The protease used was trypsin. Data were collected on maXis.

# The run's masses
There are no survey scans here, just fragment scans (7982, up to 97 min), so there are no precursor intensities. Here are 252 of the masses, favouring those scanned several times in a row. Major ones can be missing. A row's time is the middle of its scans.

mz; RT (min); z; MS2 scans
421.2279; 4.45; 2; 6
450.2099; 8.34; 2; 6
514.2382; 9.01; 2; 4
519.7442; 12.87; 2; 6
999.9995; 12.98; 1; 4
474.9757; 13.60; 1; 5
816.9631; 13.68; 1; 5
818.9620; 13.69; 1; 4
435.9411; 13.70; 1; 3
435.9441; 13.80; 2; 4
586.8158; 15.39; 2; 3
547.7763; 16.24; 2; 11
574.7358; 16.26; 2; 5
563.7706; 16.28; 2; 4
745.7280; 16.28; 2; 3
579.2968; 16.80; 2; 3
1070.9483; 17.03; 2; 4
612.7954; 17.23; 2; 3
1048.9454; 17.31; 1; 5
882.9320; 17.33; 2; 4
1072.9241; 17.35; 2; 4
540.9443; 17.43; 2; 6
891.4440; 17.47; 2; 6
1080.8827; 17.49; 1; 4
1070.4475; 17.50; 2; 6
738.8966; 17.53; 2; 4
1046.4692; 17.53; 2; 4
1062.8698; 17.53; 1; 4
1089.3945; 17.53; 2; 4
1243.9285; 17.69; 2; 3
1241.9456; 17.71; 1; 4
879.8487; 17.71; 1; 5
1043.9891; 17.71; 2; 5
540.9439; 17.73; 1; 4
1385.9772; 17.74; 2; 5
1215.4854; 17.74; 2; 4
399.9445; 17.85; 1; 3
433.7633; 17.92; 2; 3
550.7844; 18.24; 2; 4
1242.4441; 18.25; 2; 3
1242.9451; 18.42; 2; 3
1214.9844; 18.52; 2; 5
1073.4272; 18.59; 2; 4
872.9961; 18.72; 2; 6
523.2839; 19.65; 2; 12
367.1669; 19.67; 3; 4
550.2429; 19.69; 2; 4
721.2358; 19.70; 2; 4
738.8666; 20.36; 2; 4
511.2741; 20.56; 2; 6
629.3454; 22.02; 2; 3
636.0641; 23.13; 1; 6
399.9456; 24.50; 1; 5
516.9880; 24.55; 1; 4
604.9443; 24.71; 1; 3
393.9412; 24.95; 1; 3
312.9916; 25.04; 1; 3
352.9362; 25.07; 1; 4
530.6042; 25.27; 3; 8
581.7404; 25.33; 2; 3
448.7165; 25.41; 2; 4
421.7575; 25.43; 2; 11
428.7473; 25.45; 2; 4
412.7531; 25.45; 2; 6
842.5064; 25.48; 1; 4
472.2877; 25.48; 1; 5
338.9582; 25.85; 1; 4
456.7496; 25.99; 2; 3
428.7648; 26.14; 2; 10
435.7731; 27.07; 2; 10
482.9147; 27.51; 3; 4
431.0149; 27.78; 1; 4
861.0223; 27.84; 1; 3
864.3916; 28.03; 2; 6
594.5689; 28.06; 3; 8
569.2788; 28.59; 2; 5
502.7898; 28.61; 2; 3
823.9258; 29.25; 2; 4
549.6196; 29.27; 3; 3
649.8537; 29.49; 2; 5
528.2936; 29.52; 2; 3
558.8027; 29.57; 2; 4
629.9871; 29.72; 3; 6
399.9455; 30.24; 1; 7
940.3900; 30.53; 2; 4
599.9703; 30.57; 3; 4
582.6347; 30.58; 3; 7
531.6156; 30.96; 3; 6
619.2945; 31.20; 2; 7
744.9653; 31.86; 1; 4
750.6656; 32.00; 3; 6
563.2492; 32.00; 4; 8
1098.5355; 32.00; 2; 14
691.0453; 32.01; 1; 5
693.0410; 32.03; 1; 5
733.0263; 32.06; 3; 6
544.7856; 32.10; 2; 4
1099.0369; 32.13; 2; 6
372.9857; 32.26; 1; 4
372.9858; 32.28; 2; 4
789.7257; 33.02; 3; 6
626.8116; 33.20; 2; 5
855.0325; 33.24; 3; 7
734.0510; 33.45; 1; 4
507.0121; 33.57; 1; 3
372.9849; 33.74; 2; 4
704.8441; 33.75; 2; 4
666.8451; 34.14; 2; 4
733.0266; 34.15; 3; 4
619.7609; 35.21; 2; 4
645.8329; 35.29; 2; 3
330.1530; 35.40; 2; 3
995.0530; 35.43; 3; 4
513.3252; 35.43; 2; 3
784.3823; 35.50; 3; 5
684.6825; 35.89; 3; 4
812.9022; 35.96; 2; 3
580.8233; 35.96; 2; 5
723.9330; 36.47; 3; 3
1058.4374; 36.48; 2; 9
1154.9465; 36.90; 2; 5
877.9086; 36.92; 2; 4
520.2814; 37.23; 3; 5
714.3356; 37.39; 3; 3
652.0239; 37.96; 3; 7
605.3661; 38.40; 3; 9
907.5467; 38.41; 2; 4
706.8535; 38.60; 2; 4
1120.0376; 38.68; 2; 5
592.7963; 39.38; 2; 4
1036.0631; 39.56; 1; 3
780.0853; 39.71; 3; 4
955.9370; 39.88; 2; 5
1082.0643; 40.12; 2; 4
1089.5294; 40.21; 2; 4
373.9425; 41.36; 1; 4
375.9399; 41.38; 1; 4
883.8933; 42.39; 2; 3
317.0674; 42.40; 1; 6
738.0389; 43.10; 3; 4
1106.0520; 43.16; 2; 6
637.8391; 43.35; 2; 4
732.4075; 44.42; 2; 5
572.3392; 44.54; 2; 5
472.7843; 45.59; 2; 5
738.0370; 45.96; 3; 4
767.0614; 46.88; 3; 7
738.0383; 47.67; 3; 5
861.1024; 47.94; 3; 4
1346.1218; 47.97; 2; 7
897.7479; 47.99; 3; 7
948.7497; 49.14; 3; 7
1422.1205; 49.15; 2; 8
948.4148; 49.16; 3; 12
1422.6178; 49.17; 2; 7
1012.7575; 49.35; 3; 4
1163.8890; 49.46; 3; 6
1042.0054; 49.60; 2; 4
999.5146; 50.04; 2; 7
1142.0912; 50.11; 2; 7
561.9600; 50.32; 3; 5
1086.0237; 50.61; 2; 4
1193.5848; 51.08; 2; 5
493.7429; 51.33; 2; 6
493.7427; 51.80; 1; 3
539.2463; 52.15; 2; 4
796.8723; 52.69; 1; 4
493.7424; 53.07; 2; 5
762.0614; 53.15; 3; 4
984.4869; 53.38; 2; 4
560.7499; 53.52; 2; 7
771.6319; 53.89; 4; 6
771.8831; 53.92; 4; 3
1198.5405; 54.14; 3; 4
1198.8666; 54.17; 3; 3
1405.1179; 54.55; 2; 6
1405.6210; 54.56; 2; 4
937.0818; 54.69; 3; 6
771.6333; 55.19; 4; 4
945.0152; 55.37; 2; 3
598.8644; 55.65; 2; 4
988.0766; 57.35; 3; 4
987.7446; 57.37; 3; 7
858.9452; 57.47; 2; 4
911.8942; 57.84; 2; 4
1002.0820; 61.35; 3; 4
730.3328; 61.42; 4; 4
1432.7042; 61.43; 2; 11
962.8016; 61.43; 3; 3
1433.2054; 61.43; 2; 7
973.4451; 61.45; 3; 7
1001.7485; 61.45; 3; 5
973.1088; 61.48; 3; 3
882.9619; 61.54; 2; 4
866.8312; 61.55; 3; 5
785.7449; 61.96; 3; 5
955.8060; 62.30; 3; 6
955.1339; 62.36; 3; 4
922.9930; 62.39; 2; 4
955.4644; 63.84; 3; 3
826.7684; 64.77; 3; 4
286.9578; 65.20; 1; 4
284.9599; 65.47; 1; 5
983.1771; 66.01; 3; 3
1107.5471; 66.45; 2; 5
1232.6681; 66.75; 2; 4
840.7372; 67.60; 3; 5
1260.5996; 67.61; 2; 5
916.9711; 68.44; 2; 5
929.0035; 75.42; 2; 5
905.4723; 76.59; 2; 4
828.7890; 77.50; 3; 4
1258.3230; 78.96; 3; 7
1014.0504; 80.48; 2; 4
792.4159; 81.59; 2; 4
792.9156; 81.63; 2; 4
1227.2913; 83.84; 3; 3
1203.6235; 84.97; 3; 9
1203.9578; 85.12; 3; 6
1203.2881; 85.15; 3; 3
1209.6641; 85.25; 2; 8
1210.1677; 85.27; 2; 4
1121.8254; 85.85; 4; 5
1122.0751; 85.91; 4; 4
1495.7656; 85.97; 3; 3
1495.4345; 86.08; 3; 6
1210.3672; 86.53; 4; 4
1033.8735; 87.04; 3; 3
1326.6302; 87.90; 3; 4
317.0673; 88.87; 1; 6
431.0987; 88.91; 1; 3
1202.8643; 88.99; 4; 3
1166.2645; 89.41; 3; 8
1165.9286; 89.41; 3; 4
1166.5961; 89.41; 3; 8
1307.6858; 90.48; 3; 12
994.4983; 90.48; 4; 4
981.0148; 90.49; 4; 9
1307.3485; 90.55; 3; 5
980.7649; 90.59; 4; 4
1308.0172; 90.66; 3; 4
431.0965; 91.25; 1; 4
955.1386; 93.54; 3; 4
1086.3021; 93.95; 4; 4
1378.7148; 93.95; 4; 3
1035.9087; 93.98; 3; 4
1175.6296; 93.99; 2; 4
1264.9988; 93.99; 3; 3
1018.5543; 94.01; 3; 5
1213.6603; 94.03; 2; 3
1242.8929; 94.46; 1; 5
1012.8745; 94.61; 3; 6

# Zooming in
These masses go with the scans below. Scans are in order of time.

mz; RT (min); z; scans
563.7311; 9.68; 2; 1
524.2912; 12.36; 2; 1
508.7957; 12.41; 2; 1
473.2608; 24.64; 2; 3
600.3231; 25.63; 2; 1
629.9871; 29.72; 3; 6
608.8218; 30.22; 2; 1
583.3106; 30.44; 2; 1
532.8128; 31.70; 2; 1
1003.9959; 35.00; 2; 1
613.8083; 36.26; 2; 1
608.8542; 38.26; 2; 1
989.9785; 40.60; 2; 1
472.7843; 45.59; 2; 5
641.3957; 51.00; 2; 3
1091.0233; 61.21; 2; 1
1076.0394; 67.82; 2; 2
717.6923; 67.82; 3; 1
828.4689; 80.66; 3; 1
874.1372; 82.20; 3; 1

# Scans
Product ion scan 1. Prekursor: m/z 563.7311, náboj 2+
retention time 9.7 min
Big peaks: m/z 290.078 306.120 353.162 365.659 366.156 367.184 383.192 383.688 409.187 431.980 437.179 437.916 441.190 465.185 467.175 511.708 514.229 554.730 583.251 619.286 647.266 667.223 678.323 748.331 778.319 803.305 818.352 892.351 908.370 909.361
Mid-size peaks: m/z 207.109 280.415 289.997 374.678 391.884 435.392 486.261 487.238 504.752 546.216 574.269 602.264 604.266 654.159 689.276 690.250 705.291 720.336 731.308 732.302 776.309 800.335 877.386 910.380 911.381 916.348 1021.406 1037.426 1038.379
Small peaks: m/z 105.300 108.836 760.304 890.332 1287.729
Call: SFNRNEC[Carbamidomethyl]EA
Estimated probability: 98%
Annotated peaks: a2 (207.11) | b6-NH3++ (366.16) | b6++ (374.68) | b4-H2O (487.24) | y8-NH3++ (511.71) | prec-H2O++ (554.73) | b5-NH3 (602.26) | b5 (619.29) | b6-NH3 (731.31) | b6 (748.33) | y6-H2O (760.30) | y6 (778.32) | y7 (892.35) | b7 (908.37) | y8-H2O (1021.41) | b8 (1037.43)

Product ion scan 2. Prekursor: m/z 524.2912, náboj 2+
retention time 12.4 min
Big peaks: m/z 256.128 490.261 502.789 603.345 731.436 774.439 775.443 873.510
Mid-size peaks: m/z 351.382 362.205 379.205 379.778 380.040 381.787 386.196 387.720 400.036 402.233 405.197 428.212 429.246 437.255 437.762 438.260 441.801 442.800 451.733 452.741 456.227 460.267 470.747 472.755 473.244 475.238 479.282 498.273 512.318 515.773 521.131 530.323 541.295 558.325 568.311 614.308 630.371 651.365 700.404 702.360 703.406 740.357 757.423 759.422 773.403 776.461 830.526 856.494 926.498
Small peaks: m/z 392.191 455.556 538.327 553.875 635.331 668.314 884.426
Call: SSVK[Carbamyl]LQGASK
Estimated probability: 90%
Annotated peaks: b3-H2O (256.13) | y4 (362.21) | y7++ (387.72) | b4-NH3 (428.21) | y8++ (437.26) | y5-NH3 (473.24) | y5 (490.26) | int. VK[Carbamyl]LQ (512.32) | prec-NH3++ (515.77) | b5-NH3 (541.30) | b5 (558.33) | y6 (603.35) | y7-NH3 (757.42) | y7 (774.44) | y8-NH3 (856.49) | y8 (873.51)

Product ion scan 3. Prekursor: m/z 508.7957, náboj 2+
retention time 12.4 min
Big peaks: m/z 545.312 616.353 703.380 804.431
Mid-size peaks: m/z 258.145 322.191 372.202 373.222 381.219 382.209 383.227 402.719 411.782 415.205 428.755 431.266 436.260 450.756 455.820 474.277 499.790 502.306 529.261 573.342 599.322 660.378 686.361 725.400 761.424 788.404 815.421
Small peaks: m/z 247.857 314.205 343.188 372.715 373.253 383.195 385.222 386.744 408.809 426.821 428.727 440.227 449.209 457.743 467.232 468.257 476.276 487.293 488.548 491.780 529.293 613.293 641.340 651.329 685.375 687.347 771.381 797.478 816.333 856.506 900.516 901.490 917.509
Call: VLTSAAK[Carbamyl]QR
Estimated probability: 85%
Runners-up: none of these (15%)
Annotated peaks: b3 (314.21) | y6-H2O++ (343.19) | b4-H2O (383.23) | y7++ (402.72) | y3 (474.28) | prec-H2O++ (499.79) | y4 (545.31) | y5-NH3 (599.32) | y5 (616.35) | y6-H2O (685.38) | y6-NH3 (686.36) | y6 (703.38) | y7 (804.43) | y8 (917.51)

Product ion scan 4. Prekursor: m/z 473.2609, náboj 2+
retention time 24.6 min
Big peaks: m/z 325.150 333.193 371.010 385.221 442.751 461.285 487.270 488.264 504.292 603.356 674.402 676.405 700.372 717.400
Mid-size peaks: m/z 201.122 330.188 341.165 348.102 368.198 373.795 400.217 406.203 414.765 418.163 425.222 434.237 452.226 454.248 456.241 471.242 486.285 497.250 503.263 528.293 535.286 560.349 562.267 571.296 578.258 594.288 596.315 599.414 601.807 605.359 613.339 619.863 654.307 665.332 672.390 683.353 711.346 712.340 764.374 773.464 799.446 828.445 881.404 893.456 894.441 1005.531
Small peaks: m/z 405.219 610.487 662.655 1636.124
Call: EVNVK[Carbamyl]WK
Estimated probability: 90%
Annotated peaks: a2 (201.12) | b3-H2O (325.15) | y2 (333.19) | int. NVK[Carbamyl] (385.22) | y3-NH3 (487.27) | y3 (504.29) | int. NVK[Carbamyl]W (571.30) | b5-NH3 (596.32) | y4 (603.36) | b5 (613.34) | y5-NH3 (700.37) | y5 (717.40) | y6-NH3 (799.45)

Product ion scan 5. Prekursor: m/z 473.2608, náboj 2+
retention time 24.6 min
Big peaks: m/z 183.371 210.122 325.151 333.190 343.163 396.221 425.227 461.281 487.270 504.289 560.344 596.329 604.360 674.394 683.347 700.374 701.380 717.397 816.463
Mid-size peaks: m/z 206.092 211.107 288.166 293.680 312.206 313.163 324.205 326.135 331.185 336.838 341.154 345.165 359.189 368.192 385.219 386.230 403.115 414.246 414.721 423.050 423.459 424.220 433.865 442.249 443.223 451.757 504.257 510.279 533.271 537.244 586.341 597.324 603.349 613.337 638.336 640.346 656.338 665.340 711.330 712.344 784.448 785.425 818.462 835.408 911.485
The same precursor as scan 4 and at about the same time. Recurring here: that scan's b5, y2, y3, y4 and y5.
Call: EVNVK[Carbamyl]WK
Estimated probability: 90%
Annotated peaks: b2-H2O (211.11) | b3-H2O (325.15) | b3-NH3 (326.14) | y2 (333.19) | b3 (343.16) | int. NVK[Carbamyl] (385.22) | b4-H2O (424.22) | y3-NH3 (487.27) | y3 (504.29) | y4-NH3 (586.34) | y4 (603.35) | b5 (613.34) | y5-NH3 (700.37) | y5 (717.40) | y6 (816.46)

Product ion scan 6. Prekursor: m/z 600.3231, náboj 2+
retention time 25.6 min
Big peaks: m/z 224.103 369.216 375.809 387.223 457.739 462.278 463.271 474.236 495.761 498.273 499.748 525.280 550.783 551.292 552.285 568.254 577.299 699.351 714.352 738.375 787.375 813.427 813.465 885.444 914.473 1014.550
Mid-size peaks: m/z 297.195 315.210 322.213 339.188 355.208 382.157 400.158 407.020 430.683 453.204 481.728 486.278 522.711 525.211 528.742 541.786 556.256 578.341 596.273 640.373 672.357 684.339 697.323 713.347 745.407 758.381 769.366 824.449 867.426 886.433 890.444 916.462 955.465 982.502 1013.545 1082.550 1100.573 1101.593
Call: VSVTVHDFPAK
Estimated probability: 99%
Annotated peaks: b4-H2O (369.22) | b4 (387.22) | y8++ (457.74) | y4 (462.28) | y9-H2O++ (498.27) | y10-H2O++ (541.79) | y10++ (550.78) | y5 (577.30) | y6-NH3 (697.32) | y6 (714.35) | b7 (738.38) | y7 (813.43) | b8-H2O (867.43) | b8 (885.44) | y8 (914.47) | b9 (982.50) | y9 (1013.55) | y10-H2O (1082.55) | y10 (1100.57)

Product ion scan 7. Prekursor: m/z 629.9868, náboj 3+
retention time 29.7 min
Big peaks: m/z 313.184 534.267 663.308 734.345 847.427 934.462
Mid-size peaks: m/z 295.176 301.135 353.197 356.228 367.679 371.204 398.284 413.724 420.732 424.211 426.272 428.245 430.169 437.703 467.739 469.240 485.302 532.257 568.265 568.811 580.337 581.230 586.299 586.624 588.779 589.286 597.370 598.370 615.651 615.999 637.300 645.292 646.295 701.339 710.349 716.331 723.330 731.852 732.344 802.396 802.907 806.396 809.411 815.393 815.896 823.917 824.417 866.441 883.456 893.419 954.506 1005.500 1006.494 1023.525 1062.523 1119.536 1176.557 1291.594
Call: K[Carbamyl]QISNLQQSISDAEQR
Estimated probability: 30%
Runners-up: PSELRRSVAC[Carbamidomethyl]SPEMLR (10%); none of these (60%)
The fragments do not clearly separate these candidates.
Annotated peaks, assuming the first: y5-NH3++ (301.14) | b7++ (428.25)

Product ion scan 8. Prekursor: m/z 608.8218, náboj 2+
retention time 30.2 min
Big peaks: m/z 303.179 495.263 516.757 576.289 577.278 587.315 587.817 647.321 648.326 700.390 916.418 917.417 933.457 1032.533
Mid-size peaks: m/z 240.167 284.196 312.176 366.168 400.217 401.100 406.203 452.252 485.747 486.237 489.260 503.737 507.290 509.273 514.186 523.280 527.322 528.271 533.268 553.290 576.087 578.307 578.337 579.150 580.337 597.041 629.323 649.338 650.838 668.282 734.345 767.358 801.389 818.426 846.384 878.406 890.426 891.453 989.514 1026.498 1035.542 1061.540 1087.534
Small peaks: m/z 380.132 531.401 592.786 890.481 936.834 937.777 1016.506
Call: LAVDK[Carbamyl]ASWQR
Estimated probability: 90%
Annotated peaks: b3 (284.20) | y2 (303.18) | b6-H2O++ (312.18) | y3 (489.26) | y8++ (516.76) | b5-NH3 (553.29) | y4 (576.29) | y5-H2O (629.32) | y5 (647.32) | y6-NH3 (801.39) | y6 (818.43) | y7-NH3 (916.42) | y7-NH3 iso1 (917.42) | y7 (933.46) | y8 (1032.53)

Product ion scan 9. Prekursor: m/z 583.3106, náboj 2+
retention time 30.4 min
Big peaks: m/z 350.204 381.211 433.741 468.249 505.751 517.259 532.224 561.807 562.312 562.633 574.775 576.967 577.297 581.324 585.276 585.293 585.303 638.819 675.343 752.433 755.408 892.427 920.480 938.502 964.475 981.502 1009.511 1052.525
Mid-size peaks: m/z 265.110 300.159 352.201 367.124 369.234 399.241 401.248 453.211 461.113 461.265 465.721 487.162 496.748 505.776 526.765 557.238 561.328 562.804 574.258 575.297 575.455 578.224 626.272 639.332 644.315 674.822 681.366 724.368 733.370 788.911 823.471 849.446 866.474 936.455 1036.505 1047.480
Call: IADNK[Carbamyl]LSSFK
Estimated probability: 90%
Annotated peaks: b3 (300.16) | y3 (381.21) | y7++ (433.74) | y4 (468.25) | y9++ (526.77) | y5 (581.32) | b5 (585.30) | b6-NH3 (681.37) | y6 (752.43) | y7-NH3 (849.45) | y7 (866.47) | y8-NH3 (964.48) | y8 (981.50) | y9 (1052.53)

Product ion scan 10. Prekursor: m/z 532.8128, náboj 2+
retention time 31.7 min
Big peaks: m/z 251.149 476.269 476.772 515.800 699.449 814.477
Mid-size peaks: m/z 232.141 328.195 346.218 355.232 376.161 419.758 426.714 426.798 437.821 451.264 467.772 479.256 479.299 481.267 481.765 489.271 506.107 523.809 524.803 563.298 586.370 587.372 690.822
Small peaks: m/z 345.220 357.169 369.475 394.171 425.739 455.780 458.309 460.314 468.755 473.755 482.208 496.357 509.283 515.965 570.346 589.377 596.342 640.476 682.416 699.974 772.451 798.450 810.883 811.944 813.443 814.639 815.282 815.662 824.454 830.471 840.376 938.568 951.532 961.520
Call: LHDLQLLGR
Estimated probability: 99%
Annotated peaks: y2 (232.14) | b2 (251.15) | y3-NH3 (328.20) | y3 (345.22) | int. LQL (355.23) | a4 (451.26) | y4 (458.31) | y8++ (476.27) | b4 (479.26) | prec-H2O++ (523.81) | y5 (586.37) | y6-NH3 (682.42) | y6 (699.45) | y7 (814.48) | y8 (951.53)

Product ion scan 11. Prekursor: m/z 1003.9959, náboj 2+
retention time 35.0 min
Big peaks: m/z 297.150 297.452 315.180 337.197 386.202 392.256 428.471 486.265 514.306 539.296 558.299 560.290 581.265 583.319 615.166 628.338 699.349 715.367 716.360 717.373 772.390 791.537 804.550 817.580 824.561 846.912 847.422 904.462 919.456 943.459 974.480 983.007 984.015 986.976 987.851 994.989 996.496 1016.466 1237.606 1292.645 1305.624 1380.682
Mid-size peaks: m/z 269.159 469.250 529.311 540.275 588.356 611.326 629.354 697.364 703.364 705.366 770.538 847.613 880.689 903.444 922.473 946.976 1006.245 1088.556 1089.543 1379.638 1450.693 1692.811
Call: GGTVK[Carbamyl]AASGFNAAEDAQTLR
Estimated probability: 55%
Runners-up: none of these (45%)
Annotated peaks: b4-H2O (297.15) | b5 (486.27) | b6-H2O (539.30) | b6-NH3 (540.28) | b7 (628.34) | b8-H2O (697.36) | y6 (703.36) | b8 (715.37) | b9 (772.39) | y16++ (846.91) | y8 (903.44) | b10 (919.46) | y18++ (946.98) | y9 (974.48) | prec-H2O++ (994.99) | b11-NH3 (1016.47) | y13 (1379.64) | y14 (1450.69) | y16 (1692.81)

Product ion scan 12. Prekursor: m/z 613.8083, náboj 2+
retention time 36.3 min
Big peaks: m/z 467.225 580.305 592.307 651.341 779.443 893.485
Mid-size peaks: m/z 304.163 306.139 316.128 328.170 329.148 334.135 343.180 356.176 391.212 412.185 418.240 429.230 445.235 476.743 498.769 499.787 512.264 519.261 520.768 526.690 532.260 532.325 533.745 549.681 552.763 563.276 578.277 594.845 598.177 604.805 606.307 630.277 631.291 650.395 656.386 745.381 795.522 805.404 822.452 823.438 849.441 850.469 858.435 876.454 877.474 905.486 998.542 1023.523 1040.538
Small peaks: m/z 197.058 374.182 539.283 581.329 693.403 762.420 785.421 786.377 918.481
Call: DAFAK[Carbamyl]AIYER
Estimated probability: 90%
Annotated peaks: y2 (304.16) | a3 (306.14) | b3-H2O (316.13) | b3 (334.14) | y3 (467.23) | y8-NH3++ (512.26) | y4-NH3 (563.28) | y4 (580.31) | prec-H2O++ (604.81) | b6-NH3 (630.28) | y5 (651.34) | y6-NH3 (805.40) | y6 (822.45) | y7-NH3 (876.45) | y7 (893.49) | y8-NH3 (1023.52) | y8 (1040.54)

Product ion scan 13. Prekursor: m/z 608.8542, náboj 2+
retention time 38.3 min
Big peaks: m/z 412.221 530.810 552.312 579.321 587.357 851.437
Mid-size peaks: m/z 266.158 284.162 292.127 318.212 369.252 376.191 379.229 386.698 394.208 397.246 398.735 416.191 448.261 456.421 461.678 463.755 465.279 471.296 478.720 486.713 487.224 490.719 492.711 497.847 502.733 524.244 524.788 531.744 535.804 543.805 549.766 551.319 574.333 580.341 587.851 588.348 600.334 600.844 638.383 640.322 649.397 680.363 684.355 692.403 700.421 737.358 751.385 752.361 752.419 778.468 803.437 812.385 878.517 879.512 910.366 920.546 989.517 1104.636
Call: IPSVQINFK[Carbamyl]K
Estimated probability: 75%
Runners-up: IPSVQINFKK[Carbamyl] (10%)
The site of the modification is ambiguous.
Annotated peaks, assuming the first: y2 (318.21) | b4-H2O (379.23) | b4 (397.25) | y3 (465.28) | b9++ (535.80) | y9-NH3++ (543.81) | y9++ (552.31) | y4 (579.32) | prec-NH3++ (600.33) | b6 (638.38) | y5 (692.40) | b7 (752.42) | y6-NH3 (803.44)

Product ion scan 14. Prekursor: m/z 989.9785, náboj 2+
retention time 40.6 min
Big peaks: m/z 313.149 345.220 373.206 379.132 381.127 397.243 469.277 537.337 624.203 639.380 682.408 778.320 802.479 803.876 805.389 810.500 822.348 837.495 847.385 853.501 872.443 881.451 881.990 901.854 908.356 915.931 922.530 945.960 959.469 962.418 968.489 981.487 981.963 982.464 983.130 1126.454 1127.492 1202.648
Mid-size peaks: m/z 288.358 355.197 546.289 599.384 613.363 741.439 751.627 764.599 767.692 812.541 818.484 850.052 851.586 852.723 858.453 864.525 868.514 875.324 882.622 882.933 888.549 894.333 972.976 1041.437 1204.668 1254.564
Call: TLASPLVK[Carbamyl]SFNRNEC[Carbamidomethyl]EA
Estimated probability: 40%
Runners-up: none of these (60%)
Annotated peaks: b4-H2O (355.20) | b4 (373.21) | y3 (379.13) | int. SPLV (397.24) | b7 (682.41) | y6 (778.32) | y13++ (803.88) | y14++ (847.39) | b8 (853.50) | b15-NH3++ (872.44) | y7-NH3 (875.32) | y15++ (882.93) | b9-H2O (922.53) | prec-NH3++ (981.49) | y9 (1126.45)

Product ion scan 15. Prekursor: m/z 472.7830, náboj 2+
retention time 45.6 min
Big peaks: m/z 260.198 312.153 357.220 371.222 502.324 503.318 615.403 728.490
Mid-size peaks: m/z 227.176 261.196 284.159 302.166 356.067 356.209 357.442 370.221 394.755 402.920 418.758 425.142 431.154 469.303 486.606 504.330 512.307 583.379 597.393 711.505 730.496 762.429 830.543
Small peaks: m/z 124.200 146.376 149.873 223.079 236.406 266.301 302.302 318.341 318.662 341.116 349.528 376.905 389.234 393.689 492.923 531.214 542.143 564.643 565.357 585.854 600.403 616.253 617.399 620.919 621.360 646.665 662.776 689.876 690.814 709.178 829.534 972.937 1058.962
Call: DTLLLELK
Estimated probability: 90%
Annotated peaks: int. LL (227.18) | y2 (260.20) | a3 (302.17) | b3-H2O (312.15) | y3-H2O (371.22) | y3 (389.23) | int. LLLE (469.30) | y4 (502.32) | y5-H2O (597.39) | y5 (615.40) | y6 (728.49) | y7 (829.53)

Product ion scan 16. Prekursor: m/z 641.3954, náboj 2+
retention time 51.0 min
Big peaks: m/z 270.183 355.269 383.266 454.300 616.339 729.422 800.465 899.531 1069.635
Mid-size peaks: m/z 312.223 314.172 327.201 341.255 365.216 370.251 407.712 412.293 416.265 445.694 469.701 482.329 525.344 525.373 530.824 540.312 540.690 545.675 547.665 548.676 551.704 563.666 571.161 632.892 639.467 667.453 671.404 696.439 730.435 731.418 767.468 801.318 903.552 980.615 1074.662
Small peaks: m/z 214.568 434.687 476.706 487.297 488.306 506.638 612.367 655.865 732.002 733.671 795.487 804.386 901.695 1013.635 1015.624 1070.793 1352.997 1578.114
Call: LVGIVALEAIQR
Estimated probability: 99%
Annotated peaks: b3 (270.18) | int. ALE (314.17) | a4 (355.27) | y6++ (365.22) | b4 (383.27) | y3 (416.27) | b5 (482.33) | y4 (487.30) | y5 (616.34) | prec-NH3++ (632.89) | y6 (729.42) | b8 (795.49) | y7 (800.47) | y8 (899.53) | y10 (1069.64)

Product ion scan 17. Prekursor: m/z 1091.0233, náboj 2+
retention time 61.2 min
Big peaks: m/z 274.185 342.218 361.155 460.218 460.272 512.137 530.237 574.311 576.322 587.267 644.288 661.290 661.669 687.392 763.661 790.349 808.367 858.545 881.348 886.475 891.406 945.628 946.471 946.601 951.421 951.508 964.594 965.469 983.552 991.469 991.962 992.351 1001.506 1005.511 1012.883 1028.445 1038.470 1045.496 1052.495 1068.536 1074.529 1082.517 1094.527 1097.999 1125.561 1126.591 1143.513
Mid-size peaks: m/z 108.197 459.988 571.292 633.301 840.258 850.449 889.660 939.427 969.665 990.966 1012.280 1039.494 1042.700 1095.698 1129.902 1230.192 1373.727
Call: LSC[Carbamidomethyl]VGSGFTFSSTYINWVR
Estimated probability: 99%
Annotated peaks: y2 (274.19) | b3 (361.16) | b4 (460.22) | y3 (460.27) | y4 (574.31) | a7 (633.30) | b7 (661.29) | y5 (687.39) | b8-H2O (790.35) | b8 (808.37) | y6 (850.45) | b9-H2O (891.41) | y7 (951.51) | y17++ (990.97) | b10-H2O (1038.47) | prec-NH3++ (1082.52) | y9 (1125.56) | b11 (1143.51)

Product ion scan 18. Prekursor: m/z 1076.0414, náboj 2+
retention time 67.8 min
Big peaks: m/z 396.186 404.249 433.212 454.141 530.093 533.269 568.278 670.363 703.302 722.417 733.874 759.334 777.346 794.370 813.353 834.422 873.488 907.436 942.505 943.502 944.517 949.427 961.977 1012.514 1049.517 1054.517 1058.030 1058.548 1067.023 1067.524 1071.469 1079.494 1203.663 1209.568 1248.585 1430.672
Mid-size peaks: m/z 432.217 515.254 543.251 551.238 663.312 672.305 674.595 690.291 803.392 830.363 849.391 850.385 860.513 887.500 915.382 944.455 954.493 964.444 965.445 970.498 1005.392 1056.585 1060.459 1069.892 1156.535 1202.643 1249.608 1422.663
Call: EVQGFESATFLGYFK[Carbamyl]SGLK
Estimated probability: 35%
Runners-up: none of these (65%)
Annotated peaks: b4-H2O (396.19) | y4 (404.25) | b5-H2O (543.25) | b6-H2O (672.31) | y6 (722.42) | b7-H2O (759.33) | b7 (777.35) | b8-H2O (830.36) | y8 (942.51) | y8 iso1 (943.50) | b9 (949.43) | y17++ (961.98) | prec-H2O++ (1067.02) | prec-NH3++ (1067.52) | y10 (1202.64) | b11 (1209.57) | b12-H2O (1248.59)

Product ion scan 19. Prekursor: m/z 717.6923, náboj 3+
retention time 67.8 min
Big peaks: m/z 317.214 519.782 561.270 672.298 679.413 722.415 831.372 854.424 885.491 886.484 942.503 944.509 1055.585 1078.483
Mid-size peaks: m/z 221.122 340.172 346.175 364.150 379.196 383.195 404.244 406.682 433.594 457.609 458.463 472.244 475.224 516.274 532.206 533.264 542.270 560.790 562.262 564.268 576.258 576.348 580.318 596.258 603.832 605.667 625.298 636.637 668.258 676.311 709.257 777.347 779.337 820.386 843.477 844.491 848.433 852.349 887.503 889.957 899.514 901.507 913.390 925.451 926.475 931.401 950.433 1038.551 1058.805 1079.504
Call: EVQGFESATFLGYFK[Carbamyl]SGLK
Estimated probability: 40%
Runners-up: none of these (60%)
Annotated peaks: y3 (317.21) | int. FES (364.15) | y4 (404.24) | y9-NH3++ (519.78) | b5 (561.27) | b6-H2O (672.30) | y6 (722.42) | b7 (777.35) | y7 (885.49) | b9-H2O (931.40) | y8 (942.50) | y9-NH3 (1038.55) | y9 (1055.59) | b10-H2O (1078.48)

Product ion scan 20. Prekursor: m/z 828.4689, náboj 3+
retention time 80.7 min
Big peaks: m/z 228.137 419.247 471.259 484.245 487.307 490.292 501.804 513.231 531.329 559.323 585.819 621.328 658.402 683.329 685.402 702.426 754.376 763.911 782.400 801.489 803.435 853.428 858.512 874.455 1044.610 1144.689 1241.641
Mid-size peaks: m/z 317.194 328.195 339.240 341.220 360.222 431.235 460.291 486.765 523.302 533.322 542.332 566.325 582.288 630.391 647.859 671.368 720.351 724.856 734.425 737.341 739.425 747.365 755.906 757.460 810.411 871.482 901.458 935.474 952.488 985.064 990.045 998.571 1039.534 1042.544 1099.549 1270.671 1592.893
Call: AGVLFAVTDPAQAVVSVGVK[Carbamyl]LTAAR
Estimated probability: 90%
Annotated peaks: b3 (228.14) | y3 (317.19) | int. GVK[Carbamyl] (328.20) | b4 (341.22) | y5 (531.33) | b6 (559.32) | b7 (658.40) | y6-NH3 (685.40) | y6 (702.43) | y7 (801.49) | y8 (858.51) | b9 (874.46) | y20-NH3++ (990.05) | y20++ (998.57) | b11 (1042.54) | y10 (1044.61) | b13 (1241.64) | y16-NH3 (1592.89)

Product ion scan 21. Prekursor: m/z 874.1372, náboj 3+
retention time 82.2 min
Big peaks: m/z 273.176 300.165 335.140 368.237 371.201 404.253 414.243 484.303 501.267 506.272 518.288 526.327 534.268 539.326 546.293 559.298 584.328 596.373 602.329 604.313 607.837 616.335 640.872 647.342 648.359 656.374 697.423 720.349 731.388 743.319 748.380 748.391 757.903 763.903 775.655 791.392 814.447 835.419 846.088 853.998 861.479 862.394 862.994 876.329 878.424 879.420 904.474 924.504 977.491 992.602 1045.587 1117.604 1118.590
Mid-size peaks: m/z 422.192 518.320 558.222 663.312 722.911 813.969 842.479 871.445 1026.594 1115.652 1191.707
Call: LWAYLTIQQLLAQTVSASDAEK[Carbamyl]K
Estimated probability: 50%
Runners-up: LWAYLTIQQLLAQTVSASDAEKK[Carbamyl] (40%)
The site of the modification is ambiguous.
Annotated peaks, assuming the first: b2 (300.17) | b3 (371.20) | y4-NH3 (501.27) | a4 (506.27) | y4 (518.29) | b4 (534.27) | b5 (647.34) | y6 (720.35) | b6 (748.39) | y7 (791.39) | b7 (861.48) | y16-H2O++ (871.45) | y8 (878.42) | y9 (977.49) | b9 (1117.60)

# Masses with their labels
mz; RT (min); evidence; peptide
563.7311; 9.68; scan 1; SFNRNEC[Carbamidomethyl]EA
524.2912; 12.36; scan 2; SSVK[Carbamyl]LQGASK
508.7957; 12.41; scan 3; VLTSAAK[Carbamyl]QR
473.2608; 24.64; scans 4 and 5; EVNVK[Carbamyl]WK
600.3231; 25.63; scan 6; VSVTVHDFPAK
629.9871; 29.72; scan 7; K[Carbamyl]QISNLQQSISDAEQR (only a guess)
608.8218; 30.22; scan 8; LAVDK[Carbamyl]ASWQR
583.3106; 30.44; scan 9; IADNK[Carbamyl]LSSFK
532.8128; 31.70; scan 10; LHDLQLLGR
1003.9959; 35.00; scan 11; GGTVK[Carbamyl]AASGFNAAEDAQTLR (uncertain)
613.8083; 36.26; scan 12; DAFAK[Carbamyl]AIYER
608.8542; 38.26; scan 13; IPSVQINFK[Carbamyl]K (site uncertain)
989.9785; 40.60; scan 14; TLASPLVK[Carbamyl]SFNRNEC[Carbamidomethyl]EA (only a guess)
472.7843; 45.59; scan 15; DTLLLELK
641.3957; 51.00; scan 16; LVGIVALEAIQR
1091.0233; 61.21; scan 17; LSC[Carbamidomethyl]VGSGFTFSSTYINWVR
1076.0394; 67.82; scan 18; EVQGFESATFLGYFK[Carbamyl]SGLK (only a guess)
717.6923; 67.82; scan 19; EVQGFESATFLGYFK[Carbamyl]SGLK (only a guess)
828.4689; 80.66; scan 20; AGVLFAVTDPAQAVVSVGVK[Carbamyl]LTAAR
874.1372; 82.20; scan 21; LWAYLTIQQLLAQTVSASDAEK[Carbamyl]K (site uncertain)